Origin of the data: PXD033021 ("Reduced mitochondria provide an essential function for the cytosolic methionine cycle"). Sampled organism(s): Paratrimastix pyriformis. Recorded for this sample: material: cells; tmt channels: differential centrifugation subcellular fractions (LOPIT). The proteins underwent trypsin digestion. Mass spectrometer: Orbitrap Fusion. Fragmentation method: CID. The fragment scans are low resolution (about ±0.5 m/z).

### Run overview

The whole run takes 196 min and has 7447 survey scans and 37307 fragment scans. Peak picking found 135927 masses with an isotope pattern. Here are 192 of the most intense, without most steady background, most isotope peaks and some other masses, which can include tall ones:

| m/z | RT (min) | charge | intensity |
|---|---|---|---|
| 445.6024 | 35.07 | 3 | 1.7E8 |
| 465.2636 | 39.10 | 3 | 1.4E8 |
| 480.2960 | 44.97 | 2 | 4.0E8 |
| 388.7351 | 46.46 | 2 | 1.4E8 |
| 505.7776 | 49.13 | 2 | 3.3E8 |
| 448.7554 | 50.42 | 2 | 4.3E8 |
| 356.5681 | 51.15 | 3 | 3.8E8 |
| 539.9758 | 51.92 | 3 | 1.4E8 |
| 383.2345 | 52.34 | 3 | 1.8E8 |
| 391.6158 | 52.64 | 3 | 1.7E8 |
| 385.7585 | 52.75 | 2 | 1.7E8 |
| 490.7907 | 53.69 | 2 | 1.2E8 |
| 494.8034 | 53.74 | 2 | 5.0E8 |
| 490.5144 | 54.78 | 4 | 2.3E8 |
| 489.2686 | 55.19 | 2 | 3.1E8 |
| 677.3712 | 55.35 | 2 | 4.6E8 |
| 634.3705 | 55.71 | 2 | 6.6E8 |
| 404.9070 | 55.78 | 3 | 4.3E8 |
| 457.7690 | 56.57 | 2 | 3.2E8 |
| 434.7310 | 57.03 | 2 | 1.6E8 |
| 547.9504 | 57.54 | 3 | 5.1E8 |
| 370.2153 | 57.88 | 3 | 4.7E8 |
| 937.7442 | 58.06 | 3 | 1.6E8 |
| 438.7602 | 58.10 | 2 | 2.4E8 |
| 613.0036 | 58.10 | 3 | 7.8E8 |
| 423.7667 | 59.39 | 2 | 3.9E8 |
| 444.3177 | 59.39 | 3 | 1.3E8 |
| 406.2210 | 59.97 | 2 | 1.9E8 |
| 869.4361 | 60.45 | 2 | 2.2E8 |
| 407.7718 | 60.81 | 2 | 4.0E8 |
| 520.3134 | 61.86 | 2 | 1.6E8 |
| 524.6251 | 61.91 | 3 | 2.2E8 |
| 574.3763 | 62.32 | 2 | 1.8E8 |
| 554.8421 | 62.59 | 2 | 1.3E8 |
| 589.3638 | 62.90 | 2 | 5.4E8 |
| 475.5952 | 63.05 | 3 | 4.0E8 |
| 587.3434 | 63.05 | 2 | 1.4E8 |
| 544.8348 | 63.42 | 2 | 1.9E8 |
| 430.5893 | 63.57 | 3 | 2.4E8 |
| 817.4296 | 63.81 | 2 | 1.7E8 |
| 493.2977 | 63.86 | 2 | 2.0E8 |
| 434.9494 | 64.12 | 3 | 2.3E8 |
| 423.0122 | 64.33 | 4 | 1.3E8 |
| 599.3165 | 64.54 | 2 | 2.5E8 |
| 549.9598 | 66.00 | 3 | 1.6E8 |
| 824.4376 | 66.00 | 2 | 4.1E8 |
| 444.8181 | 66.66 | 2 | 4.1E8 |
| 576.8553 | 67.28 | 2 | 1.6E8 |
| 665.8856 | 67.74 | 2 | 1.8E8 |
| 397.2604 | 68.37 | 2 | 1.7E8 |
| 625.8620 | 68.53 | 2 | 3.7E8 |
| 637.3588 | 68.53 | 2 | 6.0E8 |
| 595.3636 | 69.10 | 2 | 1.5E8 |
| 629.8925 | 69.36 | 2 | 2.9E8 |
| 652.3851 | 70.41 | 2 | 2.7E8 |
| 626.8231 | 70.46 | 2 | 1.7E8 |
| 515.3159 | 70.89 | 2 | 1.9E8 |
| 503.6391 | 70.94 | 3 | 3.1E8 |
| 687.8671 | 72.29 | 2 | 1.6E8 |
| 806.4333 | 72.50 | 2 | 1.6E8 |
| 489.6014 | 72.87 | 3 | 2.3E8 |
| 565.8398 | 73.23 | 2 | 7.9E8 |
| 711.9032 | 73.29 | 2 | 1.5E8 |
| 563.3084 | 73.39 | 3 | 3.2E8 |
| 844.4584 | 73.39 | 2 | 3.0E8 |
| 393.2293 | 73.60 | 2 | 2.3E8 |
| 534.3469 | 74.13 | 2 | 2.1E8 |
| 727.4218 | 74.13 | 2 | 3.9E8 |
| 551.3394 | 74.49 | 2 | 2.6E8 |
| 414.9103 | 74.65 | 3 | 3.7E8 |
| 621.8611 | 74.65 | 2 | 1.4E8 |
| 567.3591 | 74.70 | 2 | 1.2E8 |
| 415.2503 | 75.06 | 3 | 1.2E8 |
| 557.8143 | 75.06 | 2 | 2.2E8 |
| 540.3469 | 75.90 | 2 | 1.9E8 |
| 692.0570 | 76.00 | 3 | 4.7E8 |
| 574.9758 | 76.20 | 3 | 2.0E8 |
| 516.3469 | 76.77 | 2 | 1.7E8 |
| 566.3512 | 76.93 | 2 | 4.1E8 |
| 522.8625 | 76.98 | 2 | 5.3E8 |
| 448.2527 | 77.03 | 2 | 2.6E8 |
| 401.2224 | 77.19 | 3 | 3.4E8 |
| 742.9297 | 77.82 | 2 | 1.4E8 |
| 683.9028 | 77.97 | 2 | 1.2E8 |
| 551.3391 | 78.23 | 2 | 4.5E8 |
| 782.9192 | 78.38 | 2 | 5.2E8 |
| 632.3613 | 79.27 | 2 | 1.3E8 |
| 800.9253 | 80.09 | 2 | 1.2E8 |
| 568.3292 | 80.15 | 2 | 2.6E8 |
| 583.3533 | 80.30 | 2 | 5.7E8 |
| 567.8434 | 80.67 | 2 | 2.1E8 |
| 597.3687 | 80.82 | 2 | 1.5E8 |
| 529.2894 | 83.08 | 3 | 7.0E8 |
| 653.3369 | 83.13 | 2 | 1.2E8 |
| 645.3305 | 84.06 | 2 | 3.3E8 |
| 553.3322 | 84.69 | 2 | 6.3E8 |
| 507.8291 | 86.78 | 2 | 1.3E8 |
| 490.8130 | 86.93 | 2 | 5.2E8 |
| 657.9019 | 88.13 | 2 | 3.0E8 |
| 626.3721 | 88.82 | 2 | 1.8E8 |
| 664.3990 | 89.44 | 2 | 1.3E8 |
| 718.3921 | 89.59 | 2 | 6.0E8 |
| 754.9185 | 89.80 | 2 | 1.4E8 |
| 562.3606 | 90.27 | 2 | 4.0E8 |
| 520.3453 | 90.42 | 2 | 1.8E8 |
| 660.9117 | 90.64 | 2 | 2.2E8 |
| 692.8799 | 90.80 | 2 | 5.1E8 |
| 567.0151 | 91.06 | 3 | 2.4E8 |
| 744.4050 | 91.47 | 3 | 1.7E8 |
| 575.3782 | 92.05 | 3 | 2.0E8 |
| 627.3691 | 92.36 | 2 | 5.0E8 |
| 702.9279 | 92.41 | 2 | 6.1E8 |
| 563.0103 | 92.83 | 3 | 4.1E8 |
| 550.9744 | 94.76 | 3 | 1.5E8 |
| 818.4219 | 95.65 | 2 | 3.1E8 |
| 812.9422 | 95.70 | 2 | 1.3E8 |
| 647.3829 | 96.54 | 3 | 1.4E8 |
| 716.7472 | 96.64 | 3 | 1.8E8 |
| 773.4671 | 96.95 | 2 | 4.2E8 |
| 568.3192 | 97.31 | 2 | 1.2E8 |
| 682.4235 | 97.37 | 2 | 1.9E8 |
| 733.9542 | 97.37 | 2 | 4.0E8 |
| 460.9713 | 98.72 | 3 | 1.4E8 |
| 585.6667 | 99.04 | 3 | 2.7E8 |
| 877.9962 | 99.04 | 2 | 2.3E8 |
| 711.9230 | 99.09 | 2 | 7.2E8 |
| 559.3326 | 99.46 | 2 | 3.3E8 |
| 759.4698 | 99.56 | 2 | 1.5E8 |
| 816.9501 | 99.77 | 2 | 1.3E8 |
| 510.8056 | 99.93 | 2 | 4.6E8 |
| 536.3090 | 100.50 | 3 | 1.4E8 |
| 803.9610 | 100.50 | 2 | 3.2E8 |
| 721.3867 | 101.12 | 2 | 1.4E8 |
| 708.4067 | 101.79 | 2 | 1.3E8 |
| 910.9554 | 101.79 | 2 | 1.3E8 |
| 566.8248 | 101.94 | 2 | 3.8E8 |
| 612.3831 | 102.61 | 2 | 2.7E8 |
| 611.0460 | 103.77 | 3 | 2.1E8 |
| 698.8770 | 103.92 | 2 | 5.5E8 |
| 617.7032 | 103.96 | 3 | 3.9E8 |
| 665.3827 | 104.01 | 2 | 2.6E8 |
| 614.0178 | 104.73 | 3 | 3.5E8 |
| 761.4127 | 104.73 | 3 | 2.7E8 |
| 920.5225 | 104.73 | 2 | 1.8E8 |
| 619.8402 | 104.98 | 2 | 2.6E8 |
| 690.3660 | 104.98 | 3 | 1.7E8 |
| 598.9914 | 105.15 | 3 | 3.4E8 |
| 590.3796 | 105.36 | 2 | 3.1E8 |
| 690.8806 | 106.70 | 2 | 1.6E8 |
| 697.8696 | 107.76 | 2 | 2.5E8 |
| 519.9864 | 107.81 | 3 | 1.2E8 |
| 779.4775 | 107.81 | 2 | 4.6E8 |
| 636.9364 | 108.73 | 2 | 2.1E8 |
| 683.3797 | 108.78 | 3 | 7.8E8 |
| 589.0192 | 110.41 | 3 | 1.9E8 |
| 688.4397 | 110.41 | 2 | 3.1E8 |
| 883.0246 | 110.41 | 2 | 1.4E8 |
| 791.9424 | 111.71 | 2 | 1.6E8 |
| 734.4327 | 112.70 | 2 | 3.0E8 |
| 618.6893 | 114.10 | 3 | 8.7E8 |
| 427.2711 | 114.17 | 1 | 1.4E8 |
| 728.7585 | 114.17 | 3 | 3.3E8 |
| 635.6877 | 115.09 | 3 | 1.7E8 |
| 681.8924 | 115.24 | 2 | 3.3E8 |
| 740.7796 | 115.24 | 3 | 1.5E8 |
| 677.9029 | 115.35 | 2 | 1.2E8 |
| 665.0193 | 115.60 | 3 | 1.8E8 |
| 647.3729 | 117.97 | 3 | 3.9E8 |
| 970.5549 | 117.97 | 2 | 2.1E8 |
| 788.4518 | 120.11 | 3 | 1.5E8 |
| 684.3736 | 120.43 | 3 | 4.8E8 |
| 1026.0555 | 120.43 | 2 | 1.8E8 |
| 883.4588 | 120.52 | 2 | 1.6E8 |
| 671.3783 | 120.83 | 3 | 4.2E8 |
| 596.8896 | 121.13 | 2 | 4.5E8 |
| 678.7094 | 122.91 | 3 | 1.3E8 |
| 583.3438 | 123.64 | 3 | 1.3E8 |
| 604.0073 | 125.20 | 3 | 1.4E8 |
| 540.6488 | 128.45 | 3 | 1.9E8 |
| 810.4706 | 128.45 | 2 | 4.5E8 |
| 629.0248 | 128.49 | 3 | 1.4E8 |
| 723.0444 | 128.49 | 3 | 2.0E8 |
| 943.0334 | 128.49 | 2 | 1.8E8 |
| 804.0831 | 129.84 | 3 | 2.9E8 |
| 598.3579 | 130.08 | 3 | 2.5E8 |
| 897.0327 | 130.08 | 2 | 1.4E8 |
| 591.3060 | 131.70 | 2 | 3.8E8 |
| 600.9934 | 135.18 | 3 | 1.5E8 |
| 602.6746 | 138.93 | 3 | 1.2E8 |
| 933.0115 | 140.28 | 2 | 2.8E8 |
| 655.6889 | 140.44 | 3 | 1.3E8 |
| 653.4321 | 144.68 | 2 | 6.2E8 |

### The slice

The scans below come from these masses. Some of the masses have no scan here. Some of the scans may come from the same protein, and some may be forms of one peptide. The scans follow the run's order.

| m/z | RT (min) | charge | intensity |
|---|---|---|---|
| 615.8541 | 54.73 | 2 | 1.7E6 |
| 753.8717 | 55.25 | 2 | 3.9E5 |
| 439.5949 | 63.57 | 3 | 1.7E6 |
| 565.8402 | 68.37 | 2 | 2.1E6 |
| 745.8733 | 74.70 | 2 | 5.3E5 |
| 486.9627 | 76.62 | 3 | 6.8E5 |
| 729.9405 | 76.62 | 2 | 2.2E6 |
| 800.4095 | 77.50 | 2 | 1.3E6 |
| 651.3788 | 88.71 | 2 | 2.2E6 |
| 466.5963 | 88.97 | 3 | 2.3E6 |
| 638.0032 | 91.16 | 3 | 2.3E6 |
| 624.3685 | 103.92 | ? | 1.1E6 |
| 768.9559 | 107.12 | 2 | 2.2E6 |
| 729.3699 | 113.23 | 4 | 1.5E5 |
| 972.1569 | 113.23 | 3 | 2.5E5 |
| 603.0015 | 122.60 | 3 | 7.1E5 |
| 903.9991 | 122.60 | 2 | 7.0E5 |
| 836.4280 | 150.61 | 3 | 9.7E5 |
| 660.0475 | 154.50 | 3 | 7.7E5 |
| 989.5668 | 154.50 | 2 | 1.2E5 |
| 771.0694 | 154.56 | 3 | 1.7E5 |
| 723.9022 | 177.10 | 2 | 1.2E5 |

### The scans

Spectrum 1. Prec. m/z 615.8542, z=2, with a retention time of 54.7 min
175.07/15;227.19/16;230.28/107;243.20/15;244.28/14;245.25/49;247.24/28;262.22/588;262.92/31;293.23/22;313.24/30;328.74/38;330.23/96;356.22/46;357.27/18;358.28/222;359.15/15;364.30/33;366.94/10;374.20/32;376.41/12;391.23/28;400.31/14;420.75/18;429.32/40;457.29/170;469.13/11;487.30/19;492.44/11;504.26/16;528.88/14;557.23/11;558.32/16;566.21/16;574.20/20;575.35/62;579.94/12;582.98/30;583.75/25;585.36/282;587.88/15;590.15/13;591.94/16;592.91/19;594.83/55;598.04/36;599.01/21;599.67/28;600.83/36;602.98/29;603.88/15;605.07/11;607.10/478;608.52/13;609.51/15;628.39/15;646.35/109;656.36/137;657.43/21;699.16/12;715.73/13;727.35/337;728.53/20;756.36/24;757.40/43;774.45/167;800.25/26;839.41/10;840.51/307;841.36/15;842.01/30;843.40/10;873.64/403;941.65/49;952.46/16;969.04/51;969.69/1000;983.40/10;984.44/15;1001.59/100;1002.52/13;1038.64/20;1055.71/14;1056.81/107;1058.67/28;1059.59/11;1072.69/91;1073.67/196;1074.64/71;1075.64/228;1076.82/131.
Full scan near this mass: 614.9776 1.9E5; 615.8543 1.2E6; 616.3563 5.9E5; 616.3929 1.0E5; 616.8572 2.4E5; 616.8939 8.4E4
Assignments: 245.25 y2-NH3; 262.22 y2; 330.23 a1; 358.28 b1; 359.15 b1 isotope; 374.20 y3-NH3; 391.23 y3; 429.32 a2; 457.29 b2; 575.35 y5; 585.36 b3; 607.10 precursor-H2O++; 646.35 y6; 656.36 b4; 657.43 b4 isotope; 727.35 b5; 728.53 b5 isotope; 756.36 y7-H2O; 757.40 y7-NH3; 774.45 y7; 840.51 b6; 841.36 b6 isotope; 873.64 y8; 941.65 a7; 969.69 b7; 1056.81 b8
ID: [TMT6plex]-QVQAAIESR
ID confidence: 0.99
Protein: Dynein heavy chain 2 (PAPYR_7518, A0ABQ8UCZ1)

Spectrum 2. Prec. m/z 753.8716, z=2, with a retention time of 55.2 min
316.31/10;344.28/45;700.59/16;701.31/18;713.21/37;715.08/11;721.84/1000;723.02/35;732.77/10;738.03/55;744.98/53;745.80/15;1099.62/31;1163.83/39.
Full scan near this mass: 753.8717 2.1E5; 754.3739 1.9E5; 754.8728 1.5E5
Assignments: 316.31 a1; 344.28 b1; 744.98 precursor-H2O++
ID: [TMT6plex]-NPM[Oxidation]NVSGLC[Carbamidomethyl]NR
ID confidence: 0.60
Runners-up: something else - 0.40
Protein: Protein MAK16 homolog (PAPYR_2647, A0ABQ8URN0), if the peptide is right

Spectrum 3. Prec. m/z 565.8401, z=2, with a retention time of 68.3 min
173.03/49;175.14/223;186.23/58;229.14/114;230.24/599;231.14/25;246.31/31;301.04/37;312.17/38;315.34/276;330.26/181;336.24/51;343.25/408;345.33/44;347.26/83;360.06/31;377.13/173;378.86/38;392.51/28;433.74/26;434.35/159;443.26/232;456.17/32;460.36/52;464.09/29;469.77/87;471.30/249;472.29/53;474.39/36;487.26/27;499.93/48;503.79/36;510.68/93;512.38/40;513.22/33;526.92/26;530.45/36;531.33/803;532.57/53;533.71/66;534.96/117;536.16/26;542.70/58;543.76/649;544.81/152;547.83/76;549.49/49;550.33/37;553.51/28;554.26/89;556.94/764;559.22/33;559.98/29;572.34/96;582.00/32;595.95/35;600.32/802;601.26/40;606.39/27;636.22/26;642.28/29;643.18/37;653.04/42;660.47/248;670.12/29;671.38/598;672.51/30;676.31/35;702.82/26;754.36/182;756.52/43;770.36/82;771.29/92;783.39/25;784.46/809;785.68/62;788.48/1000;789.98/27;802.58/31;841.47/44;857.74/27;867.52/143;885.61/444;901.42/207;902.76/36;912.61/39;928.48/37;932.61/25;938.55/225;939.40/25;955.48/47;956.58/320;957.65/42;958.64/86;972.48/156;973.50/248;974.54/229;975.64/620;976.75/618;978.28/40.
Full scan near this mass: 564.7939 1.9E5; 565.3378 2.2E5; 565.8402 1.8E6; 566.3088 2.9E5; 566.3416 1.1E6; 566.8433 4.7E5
Assignments: 175.14 y1; 229.14 y2-NH3; 246.31 y2; 315.34 a1; 330.26 y3-NH3; 343.25 b1; 347.26 y3; 443.26 a2 or y4-NH3; 460.36 y4; 471.30 b2; 472.29 b2 isotope; 531.33 y5; 556.94 precursor-H2O++; 572.34 a3; 600.32 b3; 601.26 b3 isotope; 660.47 y6; 671.38 b4; 672.51 b4 isotope; 756.52 a5; 770.36 y7-H2O; 784.46 b5; 788.48 y7; 867.52 b6-H2O; 885.61 b6; 938.55 b7-H2O; 939.40 b7-H2O isotope; 956.58 b7; 957.65 b7 isotope
ID: [TMT6plex]-IQEAITAR
ID confidence: 0.99
Protein: E3 ubiquitin-protein ligase listerin (PAPYR_2249, A0ABQ8UU07)

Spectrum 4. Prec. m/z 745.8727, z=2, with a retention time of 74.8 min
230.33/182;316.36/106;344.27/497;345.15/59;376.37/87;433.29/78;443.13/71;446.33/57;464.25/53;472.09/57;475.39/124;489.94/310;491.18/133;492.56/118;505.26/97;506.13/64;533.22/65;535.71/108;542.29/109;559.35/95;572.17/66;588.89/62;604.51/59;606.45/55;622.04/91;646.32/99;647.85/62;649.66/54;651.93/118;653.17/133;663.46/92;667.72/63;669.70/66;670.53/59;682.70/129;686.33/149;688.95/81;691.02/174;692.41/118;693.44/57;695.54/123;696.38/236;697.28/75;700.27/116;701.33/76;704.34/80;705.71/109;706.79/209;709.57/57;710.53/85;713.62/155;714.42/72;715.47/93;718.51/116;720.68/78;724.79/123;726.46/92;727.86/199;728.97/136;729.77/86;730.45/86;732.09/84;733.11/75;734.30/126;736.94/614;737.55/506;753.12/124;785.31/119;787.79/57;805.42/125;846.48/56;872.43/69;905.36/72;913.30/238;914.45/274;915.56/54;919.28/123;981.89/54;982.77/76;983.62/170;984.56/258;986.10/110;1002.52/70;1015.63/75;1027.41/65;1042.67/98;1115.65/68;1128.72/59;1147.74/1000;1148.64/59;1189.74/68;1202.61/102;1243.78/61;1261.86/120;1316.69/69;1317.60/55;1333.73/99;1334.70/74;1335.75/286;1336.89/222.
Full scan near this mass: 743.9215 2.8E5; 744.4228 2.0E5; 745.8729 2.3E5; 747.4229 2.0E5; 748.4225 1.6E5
Assignments: 316.36 a1; 344.27 b1; 572.17 b3; 686.33 b4; 736.94 precursor-H2O++; 785.31 b5; 805.42 y7; 872.43 b6; 919.28 y8; 1042.67 b8; 1147.74 y10; 1148.64 y10 isotope; 1202.61 b9; 1316.69 b10; 1317.60 b10 isotope
ID: [TMT6plex]-NPMNVSGLC[Carbamidomethyl]NR
ID confidence: 0.98
Protein: Protein MAK16 homolog (PAPYR_2647, A0ABQ8URN0)

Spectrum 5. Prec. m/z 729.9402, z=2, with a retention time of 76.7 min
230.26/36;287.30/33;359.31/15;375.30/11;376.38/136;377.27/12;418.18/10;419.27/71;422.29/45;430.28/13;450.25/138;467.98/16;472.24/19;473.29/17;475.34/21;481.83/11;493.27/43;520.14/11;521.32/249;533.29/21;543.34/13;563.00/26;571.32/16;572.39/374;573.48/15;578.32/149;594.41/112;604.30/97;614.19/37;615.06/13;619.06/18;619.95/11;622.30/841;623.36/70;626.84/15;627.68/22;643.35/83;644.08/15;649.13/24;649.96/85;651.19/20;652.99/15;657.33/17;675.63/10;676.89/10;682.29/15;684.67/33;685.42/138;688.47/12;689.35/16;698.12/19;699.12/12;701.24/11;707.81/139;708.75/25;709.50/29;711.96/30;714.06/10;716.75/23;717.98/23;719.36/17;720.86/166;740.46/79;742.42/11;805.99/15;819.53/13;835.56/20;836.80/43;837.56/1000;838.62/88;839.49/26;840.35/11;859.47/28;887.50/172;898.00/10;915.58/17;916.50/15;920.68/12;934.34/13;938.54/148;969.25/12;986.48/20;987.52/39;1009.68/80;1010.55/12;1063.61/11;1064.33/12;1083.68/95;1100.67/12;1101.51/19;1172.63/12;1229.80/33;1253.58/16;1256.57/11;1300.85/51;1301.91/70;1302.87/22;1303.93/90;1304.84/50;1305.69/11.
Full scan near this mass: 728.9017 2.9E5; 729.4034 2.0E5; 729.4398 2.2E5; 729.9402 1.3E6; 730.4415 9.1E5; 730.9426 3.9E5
Assignments: 287.30 b1; 376.38 y1; 377.27 y1 isotope; 419.27 y6++; 422.29 a2; 450.25 b2; 475.34 y2; 493.27 a3; 521.32 b3; 572.39 y3; 573.48 y3 isotope; 578.32 y9-H2O++ or y9-NH3++; 594.41 a4; 604.30 b4-H2O; 622.30 b4; 623.36 b4 isotope; 643.35 y4; 720.86 precursor-H2O++; 740.46 y5; 837.56 y6; 838.62 y6 isotope; 859.47 a7; 887.50 b7; 938.54 y7; 1009.68 y8; 1010.55 y8 isotope; 1083.68 b9
ID: [TMT6plex]-GYATPPAPVK[TMT6plex]
ID confidence: 0.99
Protein: Dynein heavy chain 2 (PAPYR_7518, A0ABQ8UCZ1)

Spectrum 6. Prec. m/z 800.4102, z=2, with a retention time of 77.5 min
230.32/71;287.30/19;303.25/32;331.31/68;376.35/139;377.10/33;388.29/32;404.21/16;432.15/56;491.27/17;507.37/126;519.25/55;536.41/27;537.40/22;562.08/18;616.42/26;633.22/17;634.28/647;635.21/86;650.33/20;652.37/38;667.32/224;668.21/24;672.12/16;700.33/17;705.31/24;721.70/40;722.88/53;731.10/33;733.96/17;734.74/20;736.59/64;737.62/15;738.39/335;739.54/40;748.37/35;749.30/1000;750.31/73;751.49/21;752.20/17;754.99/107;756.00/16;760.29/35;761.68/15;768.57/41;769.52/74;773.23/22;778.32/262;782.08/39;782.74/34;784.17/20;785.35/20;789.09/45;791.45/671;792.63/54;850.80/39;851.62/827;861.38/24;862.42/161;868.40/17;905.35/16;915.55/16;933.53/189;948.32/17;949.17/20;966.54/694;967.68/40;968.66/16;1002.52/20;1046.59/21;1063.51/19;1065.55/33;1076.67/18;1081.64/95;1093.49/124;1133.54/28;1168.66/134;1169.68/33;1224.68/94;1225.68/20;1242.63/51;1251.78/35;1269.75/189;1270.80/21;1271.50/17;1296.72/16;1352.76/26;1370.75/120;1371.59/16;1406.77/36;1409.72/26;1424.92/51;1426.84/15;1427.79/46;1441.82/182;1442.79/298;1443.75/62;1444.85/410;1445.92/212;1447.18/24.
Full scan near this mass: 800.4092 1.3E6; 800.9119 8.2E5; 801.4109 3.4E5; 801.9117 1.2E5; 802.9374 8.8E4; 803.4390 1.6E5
Assignments: 303.25 a1; 331.31 b1; 376.35 y1; 507.37 y2; 519.25 b3; 616.42 b4-H2O; 634.28 b4; 635.21 b4 isotope; 650.33 y3-NH3; 667.32 y3; 668.21 y3 isotope; 738.39 y4; 739.54 y4 isotope; 749.30 b5; 750.31 b5 isotope; 791.45 precursor-H2O++; 851.62 y5; 862.42 b6; 933.53 b7; 966.54 y6; 967.68 y6 isotope; 1065.55 a8; 1081.64 y7; 1093.49 b8; 1168.66 y8; 1169.68 y8 isotope; 1224.68 b9; 1225.68 b9 isotope; 1251.78 y9-H2O; 1269.75 y9; 1270.80 y9 isotope
ID: [TMT6plex]-TTSDDIAC[Carbamidomethyl]MK[TMT6plex]
ID confidence: 0.99
Protein: Dynein heavy chain 2 (PAPYR_7518, A0ABQ8UCZ1)

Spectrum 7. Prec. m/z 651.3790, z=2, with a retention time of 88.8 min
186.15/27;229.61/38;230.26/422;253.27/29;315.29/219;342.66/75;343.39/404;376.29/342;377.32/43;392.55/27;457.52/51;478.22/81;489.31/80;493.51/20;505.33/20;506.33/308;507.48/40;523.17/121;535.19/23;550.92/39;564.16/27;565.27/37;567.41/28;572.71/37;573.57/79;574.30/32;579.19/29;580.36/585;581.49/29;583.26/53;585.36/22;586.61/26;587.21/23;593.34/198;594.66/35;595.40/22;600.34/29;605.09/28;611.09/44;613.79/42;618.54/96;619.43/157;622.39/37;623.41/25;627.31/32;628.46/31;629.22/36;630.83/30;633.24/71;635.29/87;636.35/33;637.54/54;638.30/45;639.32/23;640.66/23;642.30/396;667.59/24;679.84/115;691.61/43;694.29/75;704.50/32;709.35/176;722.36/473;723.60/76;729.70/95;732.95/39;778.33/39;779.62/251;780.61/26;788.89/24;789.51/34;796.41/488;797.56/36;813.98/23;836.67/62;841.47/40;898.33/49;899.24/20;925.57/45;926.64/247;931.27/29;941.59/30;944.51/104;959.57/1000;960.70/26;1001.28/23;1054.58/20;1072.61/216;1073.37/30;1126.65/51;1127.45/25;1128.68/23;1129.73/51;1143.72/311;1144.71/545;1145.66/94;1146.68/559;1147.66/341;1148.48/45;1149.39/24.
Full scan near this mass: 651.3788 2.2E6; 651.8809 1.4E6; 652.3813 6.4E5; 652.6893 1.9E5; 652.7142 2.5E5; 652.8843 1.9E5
Assignments: 315.29 a1; 343.39 b1; 376.29 y1; 377.32 y1 isotope; 478.22 a2; 489.31 b2-NH3; 505.33 y2-H2O; 506.33 b2; 507.48 b2 isotope; 523.17 y2; 565.27 a3; 580.36 y3; 581.49 y3 isotope; 593.34 b3; 642.30 precursor-H2O++; 709.35 y4; 722.36 b4; 796.41 y5; 797.56 y5 isotope; 926.64 b6; 941.59 y6-H2O; 959.57 y6; 960.70 y6 isotope
ID: [TMT6plex]-LYSEGFK[TMT6plex]
ID confidence: 0.99
Protein: Dynein heavy chain 2 (PAPYR_7518, A0ABQ8UCZ1)

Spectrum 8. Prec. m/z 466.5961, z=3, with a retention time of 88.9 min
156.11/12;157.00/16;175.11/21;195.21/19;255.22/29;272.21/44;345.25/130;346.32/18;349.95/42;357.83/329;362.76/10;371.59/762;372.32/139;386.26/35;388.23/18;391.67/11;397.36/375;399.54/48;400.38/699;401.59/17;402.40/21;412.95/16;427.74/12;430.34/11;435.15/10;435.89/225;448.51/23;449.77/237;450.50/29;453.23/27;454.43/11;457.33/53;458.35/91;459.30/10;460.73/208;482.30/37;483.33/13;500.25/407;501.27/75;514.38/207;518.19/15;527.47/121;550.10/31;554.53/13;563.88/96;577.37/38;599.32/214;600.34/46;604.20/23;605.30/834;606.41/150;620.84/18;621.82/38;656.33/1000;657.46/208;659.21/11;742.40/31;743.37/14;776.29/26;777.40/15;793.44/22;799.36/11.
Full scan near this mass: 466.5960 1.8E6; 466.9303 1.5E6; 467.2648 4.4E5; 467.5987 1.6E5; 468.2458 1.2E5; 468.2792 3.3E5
Assignments: 175.11 y1; 255.22 y2-NH3; 272.21 y2; 345.25 b1; 371.59 b4++; 397.36 y7++; 400.38 b5++; 449.77 b6++; 458.35 b2; 459.30 b2 isotope; 460.73 precursor-H2O+++; 482.30 y4-H2O; 483.33 y4-H2O isotope; 500.25 y4; 501.27 y4 isotope; 514.38 b7++; 527.47 y9++; 563.88 b8++; 577.37 a3; 599.32 y5; 600.34 y5 isotope; 605.30 b3; 606.41 b3 isotope; 656.33 y6; 657.46 y6 isotope; 742.40 b4; 743.37 b4 isotope; 793.44 y7
ID: [TMT6plex]-DLFHGVEVPR
ID confidence: 0.99
Protein: Dynein heavy chain 2 (PAPYR_7518, A0ABQ8UCZ1)

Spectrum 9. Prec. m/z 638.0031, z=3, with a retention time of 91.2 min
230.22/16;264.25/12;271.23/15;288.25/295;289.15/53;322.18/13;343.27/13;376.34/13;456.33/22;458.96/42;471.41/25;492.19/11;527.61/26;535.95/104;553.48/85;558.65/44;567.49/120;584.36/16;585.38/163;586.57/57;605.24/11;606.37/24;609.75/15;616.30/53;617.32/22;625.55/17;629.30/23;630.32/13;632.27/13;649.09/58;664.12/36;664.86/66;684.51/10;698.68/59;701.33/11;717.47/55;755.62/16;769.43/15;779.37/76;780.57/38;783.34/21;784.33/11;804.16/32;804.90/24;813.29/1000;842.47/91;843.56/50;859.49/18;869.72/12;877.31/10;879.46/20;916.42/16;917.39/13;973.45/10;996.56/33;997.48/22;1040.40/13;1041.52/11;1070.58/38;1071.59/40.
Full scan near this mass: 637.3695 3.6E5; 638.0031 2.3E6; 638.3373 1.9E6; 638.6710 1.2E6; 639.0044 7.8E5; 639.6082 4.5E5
Assignments: 288.25 y2; 456.33 b2; 458.96 y7++; 535.95 y9++; 567.49 b8++; 585.38 b3; 586.57 b3 isotope; 616.30 y5; 617.32 y5 isotope; 779.37 y6; 813.29 b12++; 842.47 b5; 843.56 b5 isotope; 916.42 y7; 973.45 y8; 996.56 b7; 997.48 b7 isotope; 1070.58 y9
ID: [TMT6plex]-LIEPC[Carbamidomethyl]PGHYVNDLR
ID confidence: 0.99
Protein: Transcription factor (PAPYR_295, A0ABQ8UVB9)

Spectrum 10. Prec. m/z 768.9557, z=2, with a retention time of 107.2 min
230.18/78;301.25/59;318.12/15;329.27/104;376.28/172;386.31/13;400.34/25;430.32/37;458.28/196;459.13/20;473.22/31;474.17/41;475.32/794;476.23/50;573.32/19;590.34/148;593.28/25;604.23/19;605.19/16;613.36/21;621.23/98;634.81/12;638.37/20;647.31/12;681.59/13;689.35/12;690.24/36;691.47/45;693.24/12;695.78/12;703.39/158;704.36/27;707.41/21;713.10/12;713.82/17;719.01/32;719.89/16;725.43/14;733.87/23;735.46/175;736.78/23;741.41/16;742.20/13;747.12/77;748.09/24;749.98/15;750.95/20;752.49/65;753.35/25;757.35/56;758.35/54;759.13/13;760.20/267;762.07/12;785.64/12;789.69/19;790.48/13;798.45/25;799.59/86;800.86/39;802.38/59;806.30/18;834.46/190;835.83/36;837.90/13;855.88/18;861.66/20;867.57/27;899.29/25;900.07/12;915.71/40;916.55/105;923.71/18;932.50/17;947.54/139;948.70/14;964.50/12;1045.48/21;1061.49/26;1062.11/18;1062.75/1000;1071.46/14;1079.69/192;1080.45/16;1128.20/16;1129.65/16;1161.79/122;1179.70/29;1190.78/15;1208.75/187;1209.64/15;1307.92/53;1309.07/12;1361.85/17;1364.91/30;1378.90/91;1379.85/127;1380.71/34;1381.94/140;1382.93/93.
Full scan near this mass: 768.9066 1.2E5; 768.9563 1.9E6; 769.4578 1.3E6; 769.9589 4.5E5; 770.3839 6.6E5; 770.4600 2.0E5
Assignments: 301.25 a1; 329.27 b1; 376.28 y1; 430.32 a2; 458.28 b2; 459.13 b2 isotope; 475.32 y2; 476.23 y2 isotope; 590.34 y3; 593.28 a3; 621.23 b3; 703.39 y4; 704.36 y4 isotope; 707.41 a4; 735.46 b4; 760.20 precursor-H2O++; 802.38 y5; 834.46 b5; 916.55 y6; 947.54 b6; 948.70 b6 isotope; 1045.48 b7-NH3; 1062.75 b7; 1079.69 y7; 1161.79 b8; 1208.75 y8; 1209.64 y8 isotope
ID: [TMT6plex]-VEYNVLDVK[TMT6plex]
ID confidence: 0.99
Protein: Dynein heavy chain 2 (PAPYR_7518, A0ABQ8UCZ1)

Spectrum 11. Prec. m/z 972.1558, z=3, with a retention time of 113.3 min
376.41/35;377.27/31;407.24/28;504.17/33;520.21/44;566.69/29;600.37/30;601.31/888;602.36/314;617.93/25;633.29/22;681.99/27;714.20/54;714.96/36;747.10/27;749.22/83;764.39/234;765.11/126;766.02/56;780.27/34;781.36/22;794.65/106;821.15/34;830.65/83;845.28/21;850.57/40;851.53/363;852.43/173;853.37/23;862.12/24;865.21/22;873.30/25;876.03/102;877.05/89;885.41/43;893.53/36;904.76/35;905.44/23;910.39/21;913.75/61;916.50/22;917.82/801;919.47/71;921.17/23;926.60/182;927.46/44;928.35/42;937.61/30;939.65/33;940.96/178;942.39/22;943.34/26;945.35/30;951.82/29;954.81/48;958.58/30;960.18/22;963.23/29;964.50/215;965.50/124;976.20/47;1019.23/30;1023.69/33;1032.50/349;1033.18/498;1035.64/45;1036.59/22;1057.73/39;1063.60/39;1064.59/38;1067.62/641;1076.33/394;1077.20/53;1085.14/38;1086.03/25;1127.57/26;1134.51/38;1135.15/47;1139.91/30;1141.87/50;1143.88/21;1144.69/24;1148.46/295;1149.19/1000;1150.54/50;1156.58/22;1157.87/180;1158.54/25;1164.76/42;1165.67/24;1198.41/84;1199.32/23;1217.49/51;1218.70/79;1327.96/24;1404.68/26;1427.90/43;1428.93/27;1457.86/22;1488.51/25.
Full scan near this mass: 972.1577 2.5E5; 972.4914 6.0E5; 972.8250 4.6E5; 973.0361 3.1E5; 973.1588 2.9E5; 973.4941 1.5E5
Assignments: 504.17 y2; 601.31 y3; 602.36 y3 isotope; 764.39 y4; 794.65 b11++; 851.53 y5; 852.43 y5 isotope; 876.03 b12++; 910.39 b6-H2O; 926.60 b13++; 964.50 y6; 965.50 y6 isotope; 1032.50 b15++; 1063.60 y7; 1076.33 b16++; 1148.46 b17-H2O++; 1157.87 b17++; 1164.76 y8; 1165.67 y8 isotope; 1217.49 b8
ID: [TMT6plex]-HFEGVEEC[Carbamidomethyl]PIC[Carbamidomethyl]YTVISYPQK[TMT6plex]
ID confidence: 0.99
Protein: E3 ubiquitin-protein ligase listerin (PAPYR_2249, A0ABQ8UU07)

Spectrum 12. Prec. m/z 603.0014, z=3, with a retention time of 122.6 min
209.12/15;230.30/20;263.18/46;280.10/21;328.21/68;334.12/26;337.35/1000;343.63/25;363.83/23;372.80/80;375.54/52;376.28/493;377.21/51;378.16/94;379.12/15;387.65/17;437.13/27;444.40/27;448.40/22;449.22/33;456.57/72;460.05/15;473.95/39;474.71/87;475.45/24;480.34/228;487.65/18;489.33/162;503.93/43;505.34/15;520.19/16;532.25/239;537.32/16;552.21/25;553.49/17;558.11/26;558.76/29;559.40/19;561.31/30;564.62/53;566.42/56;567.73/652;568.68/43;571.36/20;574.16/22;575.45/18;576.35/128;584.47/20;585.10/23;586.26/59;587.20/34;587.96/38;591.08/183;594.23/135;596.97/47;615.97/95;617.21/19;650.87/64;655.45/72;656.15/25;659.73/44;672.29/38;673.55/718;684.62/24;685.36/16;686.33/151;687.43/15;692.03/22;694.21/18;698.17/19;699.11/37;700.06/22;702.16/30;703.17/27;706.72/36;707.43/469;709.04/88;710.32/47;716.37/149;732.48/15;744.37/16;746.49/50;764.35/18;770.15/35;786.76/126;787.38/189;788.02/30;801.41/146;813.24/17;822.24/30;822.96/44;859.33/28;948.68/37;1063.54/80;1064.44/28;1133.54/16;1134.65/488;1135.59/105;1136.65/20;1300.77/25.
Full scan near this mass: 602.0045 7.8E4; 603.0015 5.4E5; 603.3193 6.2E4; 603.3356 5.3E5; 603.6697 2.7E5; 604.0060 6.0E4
Assignments: 337.35 y4++; 376.28 y1; 377.21 y1 isotope; 474.71 b6++; 489.33 y2; 503.93 y7++; 532.25 b7++; 561.31 y8++; 567.73 b8++; 576.35 y3; 655.45 y4-H2O; 673.55 y4; 686.33 b4; 687.43 b4 isotope; 707.43 b11-H2O++; 801.41 b5; 1063.54 b7; 1064.44 b7 isotope; 1134.65 b8; 1135.59 b8 isotope
ID: [TMT6plex]-EDLVDFDAPSIK[TMT6plex]
ID confidence: 0.99
Protein: Dynein heavy chain 2 (PAPYR_7518, A0ABQ8UCZ1)

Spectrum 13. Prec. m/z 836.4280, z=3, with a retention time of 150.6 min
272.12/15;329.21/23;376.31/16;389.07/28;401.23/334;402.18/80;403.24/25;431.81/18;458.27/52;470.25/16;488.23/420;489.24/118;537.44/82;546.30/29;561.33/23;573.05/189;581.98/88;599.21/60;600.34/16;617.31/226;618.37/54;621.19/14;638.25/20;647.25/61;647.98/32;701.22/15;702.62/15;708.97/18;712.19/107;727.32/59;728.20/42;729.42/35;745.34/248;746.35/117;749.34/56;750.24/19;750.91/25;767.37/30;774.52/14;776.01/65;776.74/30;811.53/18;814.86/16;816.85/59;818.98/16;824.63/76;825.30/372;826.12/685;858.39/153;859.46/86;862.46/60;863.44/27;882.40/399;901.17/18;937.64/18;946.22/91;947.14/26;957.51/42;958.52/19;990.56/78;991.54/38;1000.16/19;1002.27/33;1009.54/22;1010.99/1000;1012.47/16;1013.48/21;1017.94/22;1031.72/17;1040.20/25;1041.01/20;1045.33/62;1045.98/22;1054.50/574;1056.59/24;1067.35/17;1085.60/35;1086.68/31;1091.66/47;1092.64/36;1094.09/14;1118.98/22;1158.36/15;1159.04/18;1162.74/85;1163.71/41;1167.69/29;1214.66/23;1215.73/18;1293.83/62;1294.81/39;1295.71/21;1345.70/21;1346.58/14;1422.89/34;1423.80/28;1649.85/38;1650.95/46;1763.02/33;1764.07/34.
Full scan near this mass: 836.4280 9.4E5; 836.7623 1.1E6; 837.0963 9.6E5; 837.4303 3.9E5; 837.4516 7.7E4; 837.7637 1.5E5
Assignments: 329.21 b1; 401.23 y3; 402.18 y3 isotope; 458.27 b2; 488.23 y4; 489.24 y4 isotope; 537.44 b8-H2O++; 581.98 b9++; 617.31 y5; 618.37 y5 isotope; 647.25 b10++; 712.19 b11++; 727.32 y6-H2O; 745.34 y6; 746.35 y6 isotope; 749.34 b5; 750.24 b5 isotope; 776.01 b12++; 825.30 b13++; 858.39 y7; 859.46 y7 isotope; 862.46 b6; 863.44 b6 isotope; 882.40 b14++; 946.22 b15++; 957.51 y8; 958.52 y8 isotope; 990.56 b7; 991.54 b7 isotope; 1010.99 b16++; 1054.50 b17++; 1085.60 y9; 1091.66 b8; 1092.64 b8 isotope; 1162.74 b9; 1163.71 b9 isotope; 1214.66 y10; 1215.73 y10 isotope; 1345.70 y11; 1346.58 y11 isotope; 1649.85 b13; 1650.95 b13 isotope; 1763.02 b14; 1764.07 b14 isotope
ID: [TMT6plex]-VEYGALQTAMEQVLQESPER
ID confidence: 0.99
Protein: Dynein heavy chain 2 (PAPYR_7518, A0ABQ8UCZ1)

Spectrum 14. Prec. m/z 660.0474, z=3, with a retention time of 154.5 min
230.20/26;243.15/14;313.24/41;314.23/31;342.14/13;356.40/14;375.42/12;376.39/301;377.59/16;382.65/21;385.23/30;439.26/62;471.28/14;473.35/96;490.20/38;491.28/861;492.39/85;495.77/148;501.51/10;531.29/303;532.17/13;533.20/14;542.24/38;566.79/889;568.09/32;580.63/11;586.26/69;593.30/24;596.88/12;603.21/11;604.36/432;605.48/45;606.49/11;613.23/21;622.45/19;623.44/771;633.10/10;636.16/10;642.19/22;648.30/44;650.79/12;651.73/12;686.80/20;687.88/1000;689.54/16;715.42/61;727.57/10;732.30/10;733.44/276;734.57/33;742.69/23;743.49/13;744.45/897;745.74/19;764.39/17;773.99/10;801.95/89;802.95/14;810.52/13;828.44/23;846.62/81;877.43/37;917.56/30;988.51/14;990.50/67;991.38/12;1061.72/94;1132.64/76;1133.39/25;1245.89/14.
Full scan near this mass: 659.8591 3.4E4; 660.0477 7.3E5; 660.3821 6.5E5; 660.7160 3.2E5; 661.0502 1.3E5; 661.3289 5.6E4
Assignments: 376.39 y1; 473.35 y2-H2O; 490.20 b2-H2O; 491.28 y2; 492.39 y2 isotope; 495.77 b6++; 531.29 b7++; 566.79 b8++; 586.26 y3-H2O; 604.36 y3; 605.48 y3 isotope; 623.44 b9++; 687.88 b10++; 715.42 y4-H2O; 733.44 y4; 734.57 y4 isotope; 744.45 b11++; 801.95 b12++; 828.44 y5-H2O; 846.62 y5; 877.43 b5; 917.56 y6; 990.50 b6; 991.38 b6 isotope; 1061.72 b7; 1132.64 b8
ID: [TMT6plex]-DYQQLLAALELDK[TMT6plex]
ID confidence: 0.99
Protein: Dynein heavy chain 2 (PAPYR_7518, A0ABQ8UCZ1)

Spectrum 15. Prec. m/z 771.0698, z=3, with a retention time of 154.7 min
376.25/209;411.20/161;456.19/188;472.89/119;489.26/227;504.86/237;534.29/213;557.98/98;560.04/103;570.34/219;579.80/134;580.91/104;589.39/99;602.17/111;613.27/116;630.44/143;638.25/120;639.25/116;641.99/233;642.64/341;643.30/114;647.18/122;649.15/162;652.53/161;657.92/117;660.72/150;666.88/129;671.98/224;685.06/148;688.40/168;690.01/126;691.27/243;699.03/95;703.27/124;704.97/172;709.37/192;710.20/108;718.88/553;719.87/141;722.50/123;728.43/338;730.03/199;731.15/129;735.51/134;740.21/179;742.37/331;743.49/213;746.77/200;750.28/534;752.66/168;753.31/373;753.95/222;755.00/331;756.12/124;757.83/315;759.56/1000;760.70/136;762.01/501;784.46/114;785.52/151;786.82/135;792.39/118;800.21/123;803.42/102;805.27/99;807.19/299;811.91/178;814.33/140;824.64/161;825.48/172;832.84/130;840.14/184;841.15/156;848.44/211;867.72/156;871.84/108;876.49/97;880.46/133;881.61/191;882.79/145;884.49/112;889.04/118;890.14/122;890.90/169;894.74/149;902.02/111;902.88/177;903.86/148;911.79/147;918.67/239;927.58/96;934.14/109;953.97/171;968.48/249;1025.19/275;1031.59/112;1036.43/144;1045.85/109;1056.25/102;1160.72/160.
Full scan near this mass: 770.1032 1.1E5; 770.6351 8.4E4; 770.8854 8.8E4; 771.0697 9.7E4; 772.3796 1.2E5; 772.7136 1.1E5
Assignments: 534.29 y5; 688.40 b10++ or y12-H2O++; 750.28 b4; 753.31 b11++; 807.19 y7; 1031.59 b7; 1160.72 b8
ID: [TMT6plex]-FIFIPALESQESWGQSSR
ID confidence: 0.90
Protein: Dynein heavy chain 5 (PAPYR_5946, A0ABQ8UM14)

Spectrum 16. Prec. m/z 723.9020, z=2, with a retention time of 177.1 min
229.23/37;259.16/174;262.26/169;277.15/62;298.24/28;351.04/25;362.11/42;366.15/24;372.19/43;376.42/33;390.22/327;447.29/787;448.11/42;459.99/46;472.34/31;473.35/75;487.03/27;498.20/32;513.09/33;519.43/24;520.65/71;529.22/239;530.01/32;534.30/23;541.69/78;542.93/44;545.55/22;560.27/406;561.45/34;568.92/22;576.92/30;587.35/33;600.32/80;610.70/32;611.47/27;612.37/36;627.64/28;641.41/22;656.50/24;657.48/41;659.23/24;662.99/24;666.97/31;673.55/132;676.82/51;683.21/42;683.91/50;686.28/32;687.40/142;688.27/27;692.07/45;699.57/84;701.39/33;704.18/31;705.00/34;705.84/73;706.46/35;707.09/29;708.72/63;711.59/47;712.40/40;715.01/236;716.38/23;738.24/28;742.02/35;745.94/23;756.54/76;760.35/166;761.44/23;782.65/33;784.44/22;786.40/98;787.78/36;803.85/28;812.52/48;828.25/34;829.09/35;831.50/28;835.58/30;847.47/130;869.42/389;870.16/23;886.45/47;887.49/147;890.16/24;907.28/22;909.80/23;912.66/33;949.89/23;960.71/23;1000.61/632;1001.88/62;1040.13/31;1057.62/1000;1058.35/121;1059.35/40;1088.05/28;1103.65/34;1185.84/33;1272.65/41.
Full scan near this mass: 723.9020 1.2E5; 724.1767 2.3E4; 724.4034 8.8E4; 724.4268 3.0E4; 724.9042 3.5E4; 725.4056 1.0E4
Assignments: 259.16 b2-H2O; 262.26 y2; 277.15 b2; 390.22 y3 or b3; 447.29 y4; 448.11 y4 isotope; 529.22 y10++; 560.27 y5; 561.45 y5 isotope; 600.32 b5; 673.55 y6; 687.40 b6; 688.27 b6 isotope; 715.01 precursor-H2O++; 760.35 y7; 761.44 y7 isotope; 847.47 y8; 869.42 b8-H2O; 887.49 b8; 1000.61 b9; 1057.62 y10; 1272.65 b12
ID: [Acetyl]-SFLPLSSILGQSR
ID confidence: 0.99
Protein: Protein kinase domain-containing protein (PAPYR_1084, A0ABQ8UTI3)

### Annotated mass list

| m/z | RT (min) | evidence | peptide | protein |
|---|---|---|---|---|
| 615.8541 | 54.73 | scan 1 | [TMT6plex]-QVQAAIESR | Dynein heavy chain 2 (A0ABQ8UCZ1) |
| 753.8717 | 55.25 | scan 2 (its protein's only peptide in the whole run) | [TMT6plex]-NPM[Oxidation]NVSGLC[Carbamidomethyl]NR (uncertain) | Protein MAK16 homolog (A0ABQ8URN0), if the peptide is right (rests on one peptide) |
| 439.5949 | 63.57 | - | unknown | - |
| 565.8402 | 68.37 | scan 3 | [TMT6plex]-IQEAITAR | E3 ubiquitin-protein ligase listerin (A0ABQ8UU07) |
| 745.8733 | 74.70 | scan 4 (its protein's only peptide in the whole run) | [TMT6plex]-NPMNVSGLC[Carbamidomethyl]NR | Protein MAK16 homolog (A0ABQ8URN0) (rests on one peptide) |
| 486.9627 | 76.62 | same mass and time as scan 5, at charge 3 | [TMT6plex]-GYATPPAPVK[TMT6plex] | Dynein heavy chain 2 (A0ABQ8UCZ1) |
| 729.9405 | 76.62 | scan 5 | [TMT6plex]-GYATPPAPVK[TMT6plex] | Dynein heavy chain 2 (A0ABQ8UCZ1) |
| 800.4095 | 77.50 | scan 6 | [TMT6plex]-TTSDDIAC[Carbamidomethyl]MK[TMT6plex] | Dynein heavy chain 2 (A0ABQ8UCZ1) |
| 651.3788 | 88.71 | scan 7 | [TMT6plex]-LYSEGFK[TMT6plex] | Dynein heavy chain 2 (A0ABQ8UCZ1) |
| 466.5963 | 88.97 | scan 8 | [TMT6plex]-DLFHGVEVPR | Dynein heavy chain 2 (A0ABQ8UCZ1) |
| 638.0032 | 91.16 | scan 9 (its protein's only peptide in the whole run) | [TMT6plex]-LIEPC[Carbamidomethyl]PGHYVNDLR | Transcription factor (A0ABQ8UVB9) (rests on one peptide) |
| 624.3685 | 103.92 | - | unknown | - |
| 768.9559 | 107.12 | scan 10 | [TMT6plex]-VEYNVLDVK[TMT6plex] | Dynein heavy chain 2 (A0ABQ8UCZ1) |
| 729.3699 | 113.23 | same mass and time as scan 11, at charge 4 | [TMT6plex]-HFEGVEEC[Carbamidomethyl]PIC[Carbamidomethyl]YTVISYPQK[TMT6plex] | E3 ubiquitin-protein ligase listerin (A0ABQ8UU07) |
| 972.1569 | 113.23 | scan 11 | [TMT6plex]-HFEGVEEC[Carbamidomethyl]PIC[Carbamidomethyl]YTVISYPQK[TMT6plex] | E3 ubiquitin-protein ligase listerin (A0ABQ8UU07) |
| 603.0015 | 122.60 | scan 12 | [TMT6plex]-EDLVDFDAPSIK[TMT6plex] | Dynein heavy chain 2 (A0ABQ8UCZ1) |
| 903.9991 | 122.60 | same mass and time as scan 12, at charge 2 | [TMT6plex]-EDLVDFDAPSIK[TMT6plex] | Dynein heavy chain 2 (A0ABQ8UCZ1) |
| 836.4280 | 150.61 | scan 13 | [TMT6plex]-VEYGALQTAMEQVLQESPER | Dynein heavy chain 2 (A0ABQ8UCZ1) |
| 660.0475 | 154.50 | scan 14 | [TMT6plex]-DYQQLLAALELDK[TMT6plex] | Dynein heavy chain 2 (A0ABQ8UCZ1) |
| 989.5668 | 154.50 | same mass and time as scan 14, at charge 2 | [TMT6plex]-DYQQLLAALELDK[TMT6plex] | Dynein heavy chain 2 (A0ABQ8UCZ1) |
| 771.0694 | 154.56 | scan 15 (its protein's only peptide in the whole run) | [TMT6plex]-FIFIPALESQESWGQSSR | Dynein heavy chain 5 (A0ABQ8UM14) (rests on one peptide) |
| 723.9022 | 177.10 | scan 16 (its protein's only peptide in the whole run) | [Acetyl]-SFLPLSSILGQSR | Protein kinase domain-containing protein (A0ABQ8UTI3) (rests on one peptide) |

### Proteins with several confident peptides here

- Scans 1, 5, 6, 7, 8, 10, 12, 13 and 14: 9 peptides of Dynein heavy chain 2 (PAPYR_7518, A0ABQ8UCZ1). These scans cover residues 377-385, 584-596, 2261-2267, 2396-2425, 2826-2834, 3397-3406, 3496-3505 and 3535-3546 of its 3823 residues.
- Scans 3 and 11: 2 peptides of E3 ubiquitin-protein ligase listerin (PAPYR_2249, A0ABQ8UU07). These scans cover residues 33-40 and 1532-1551 of its 1740 residues.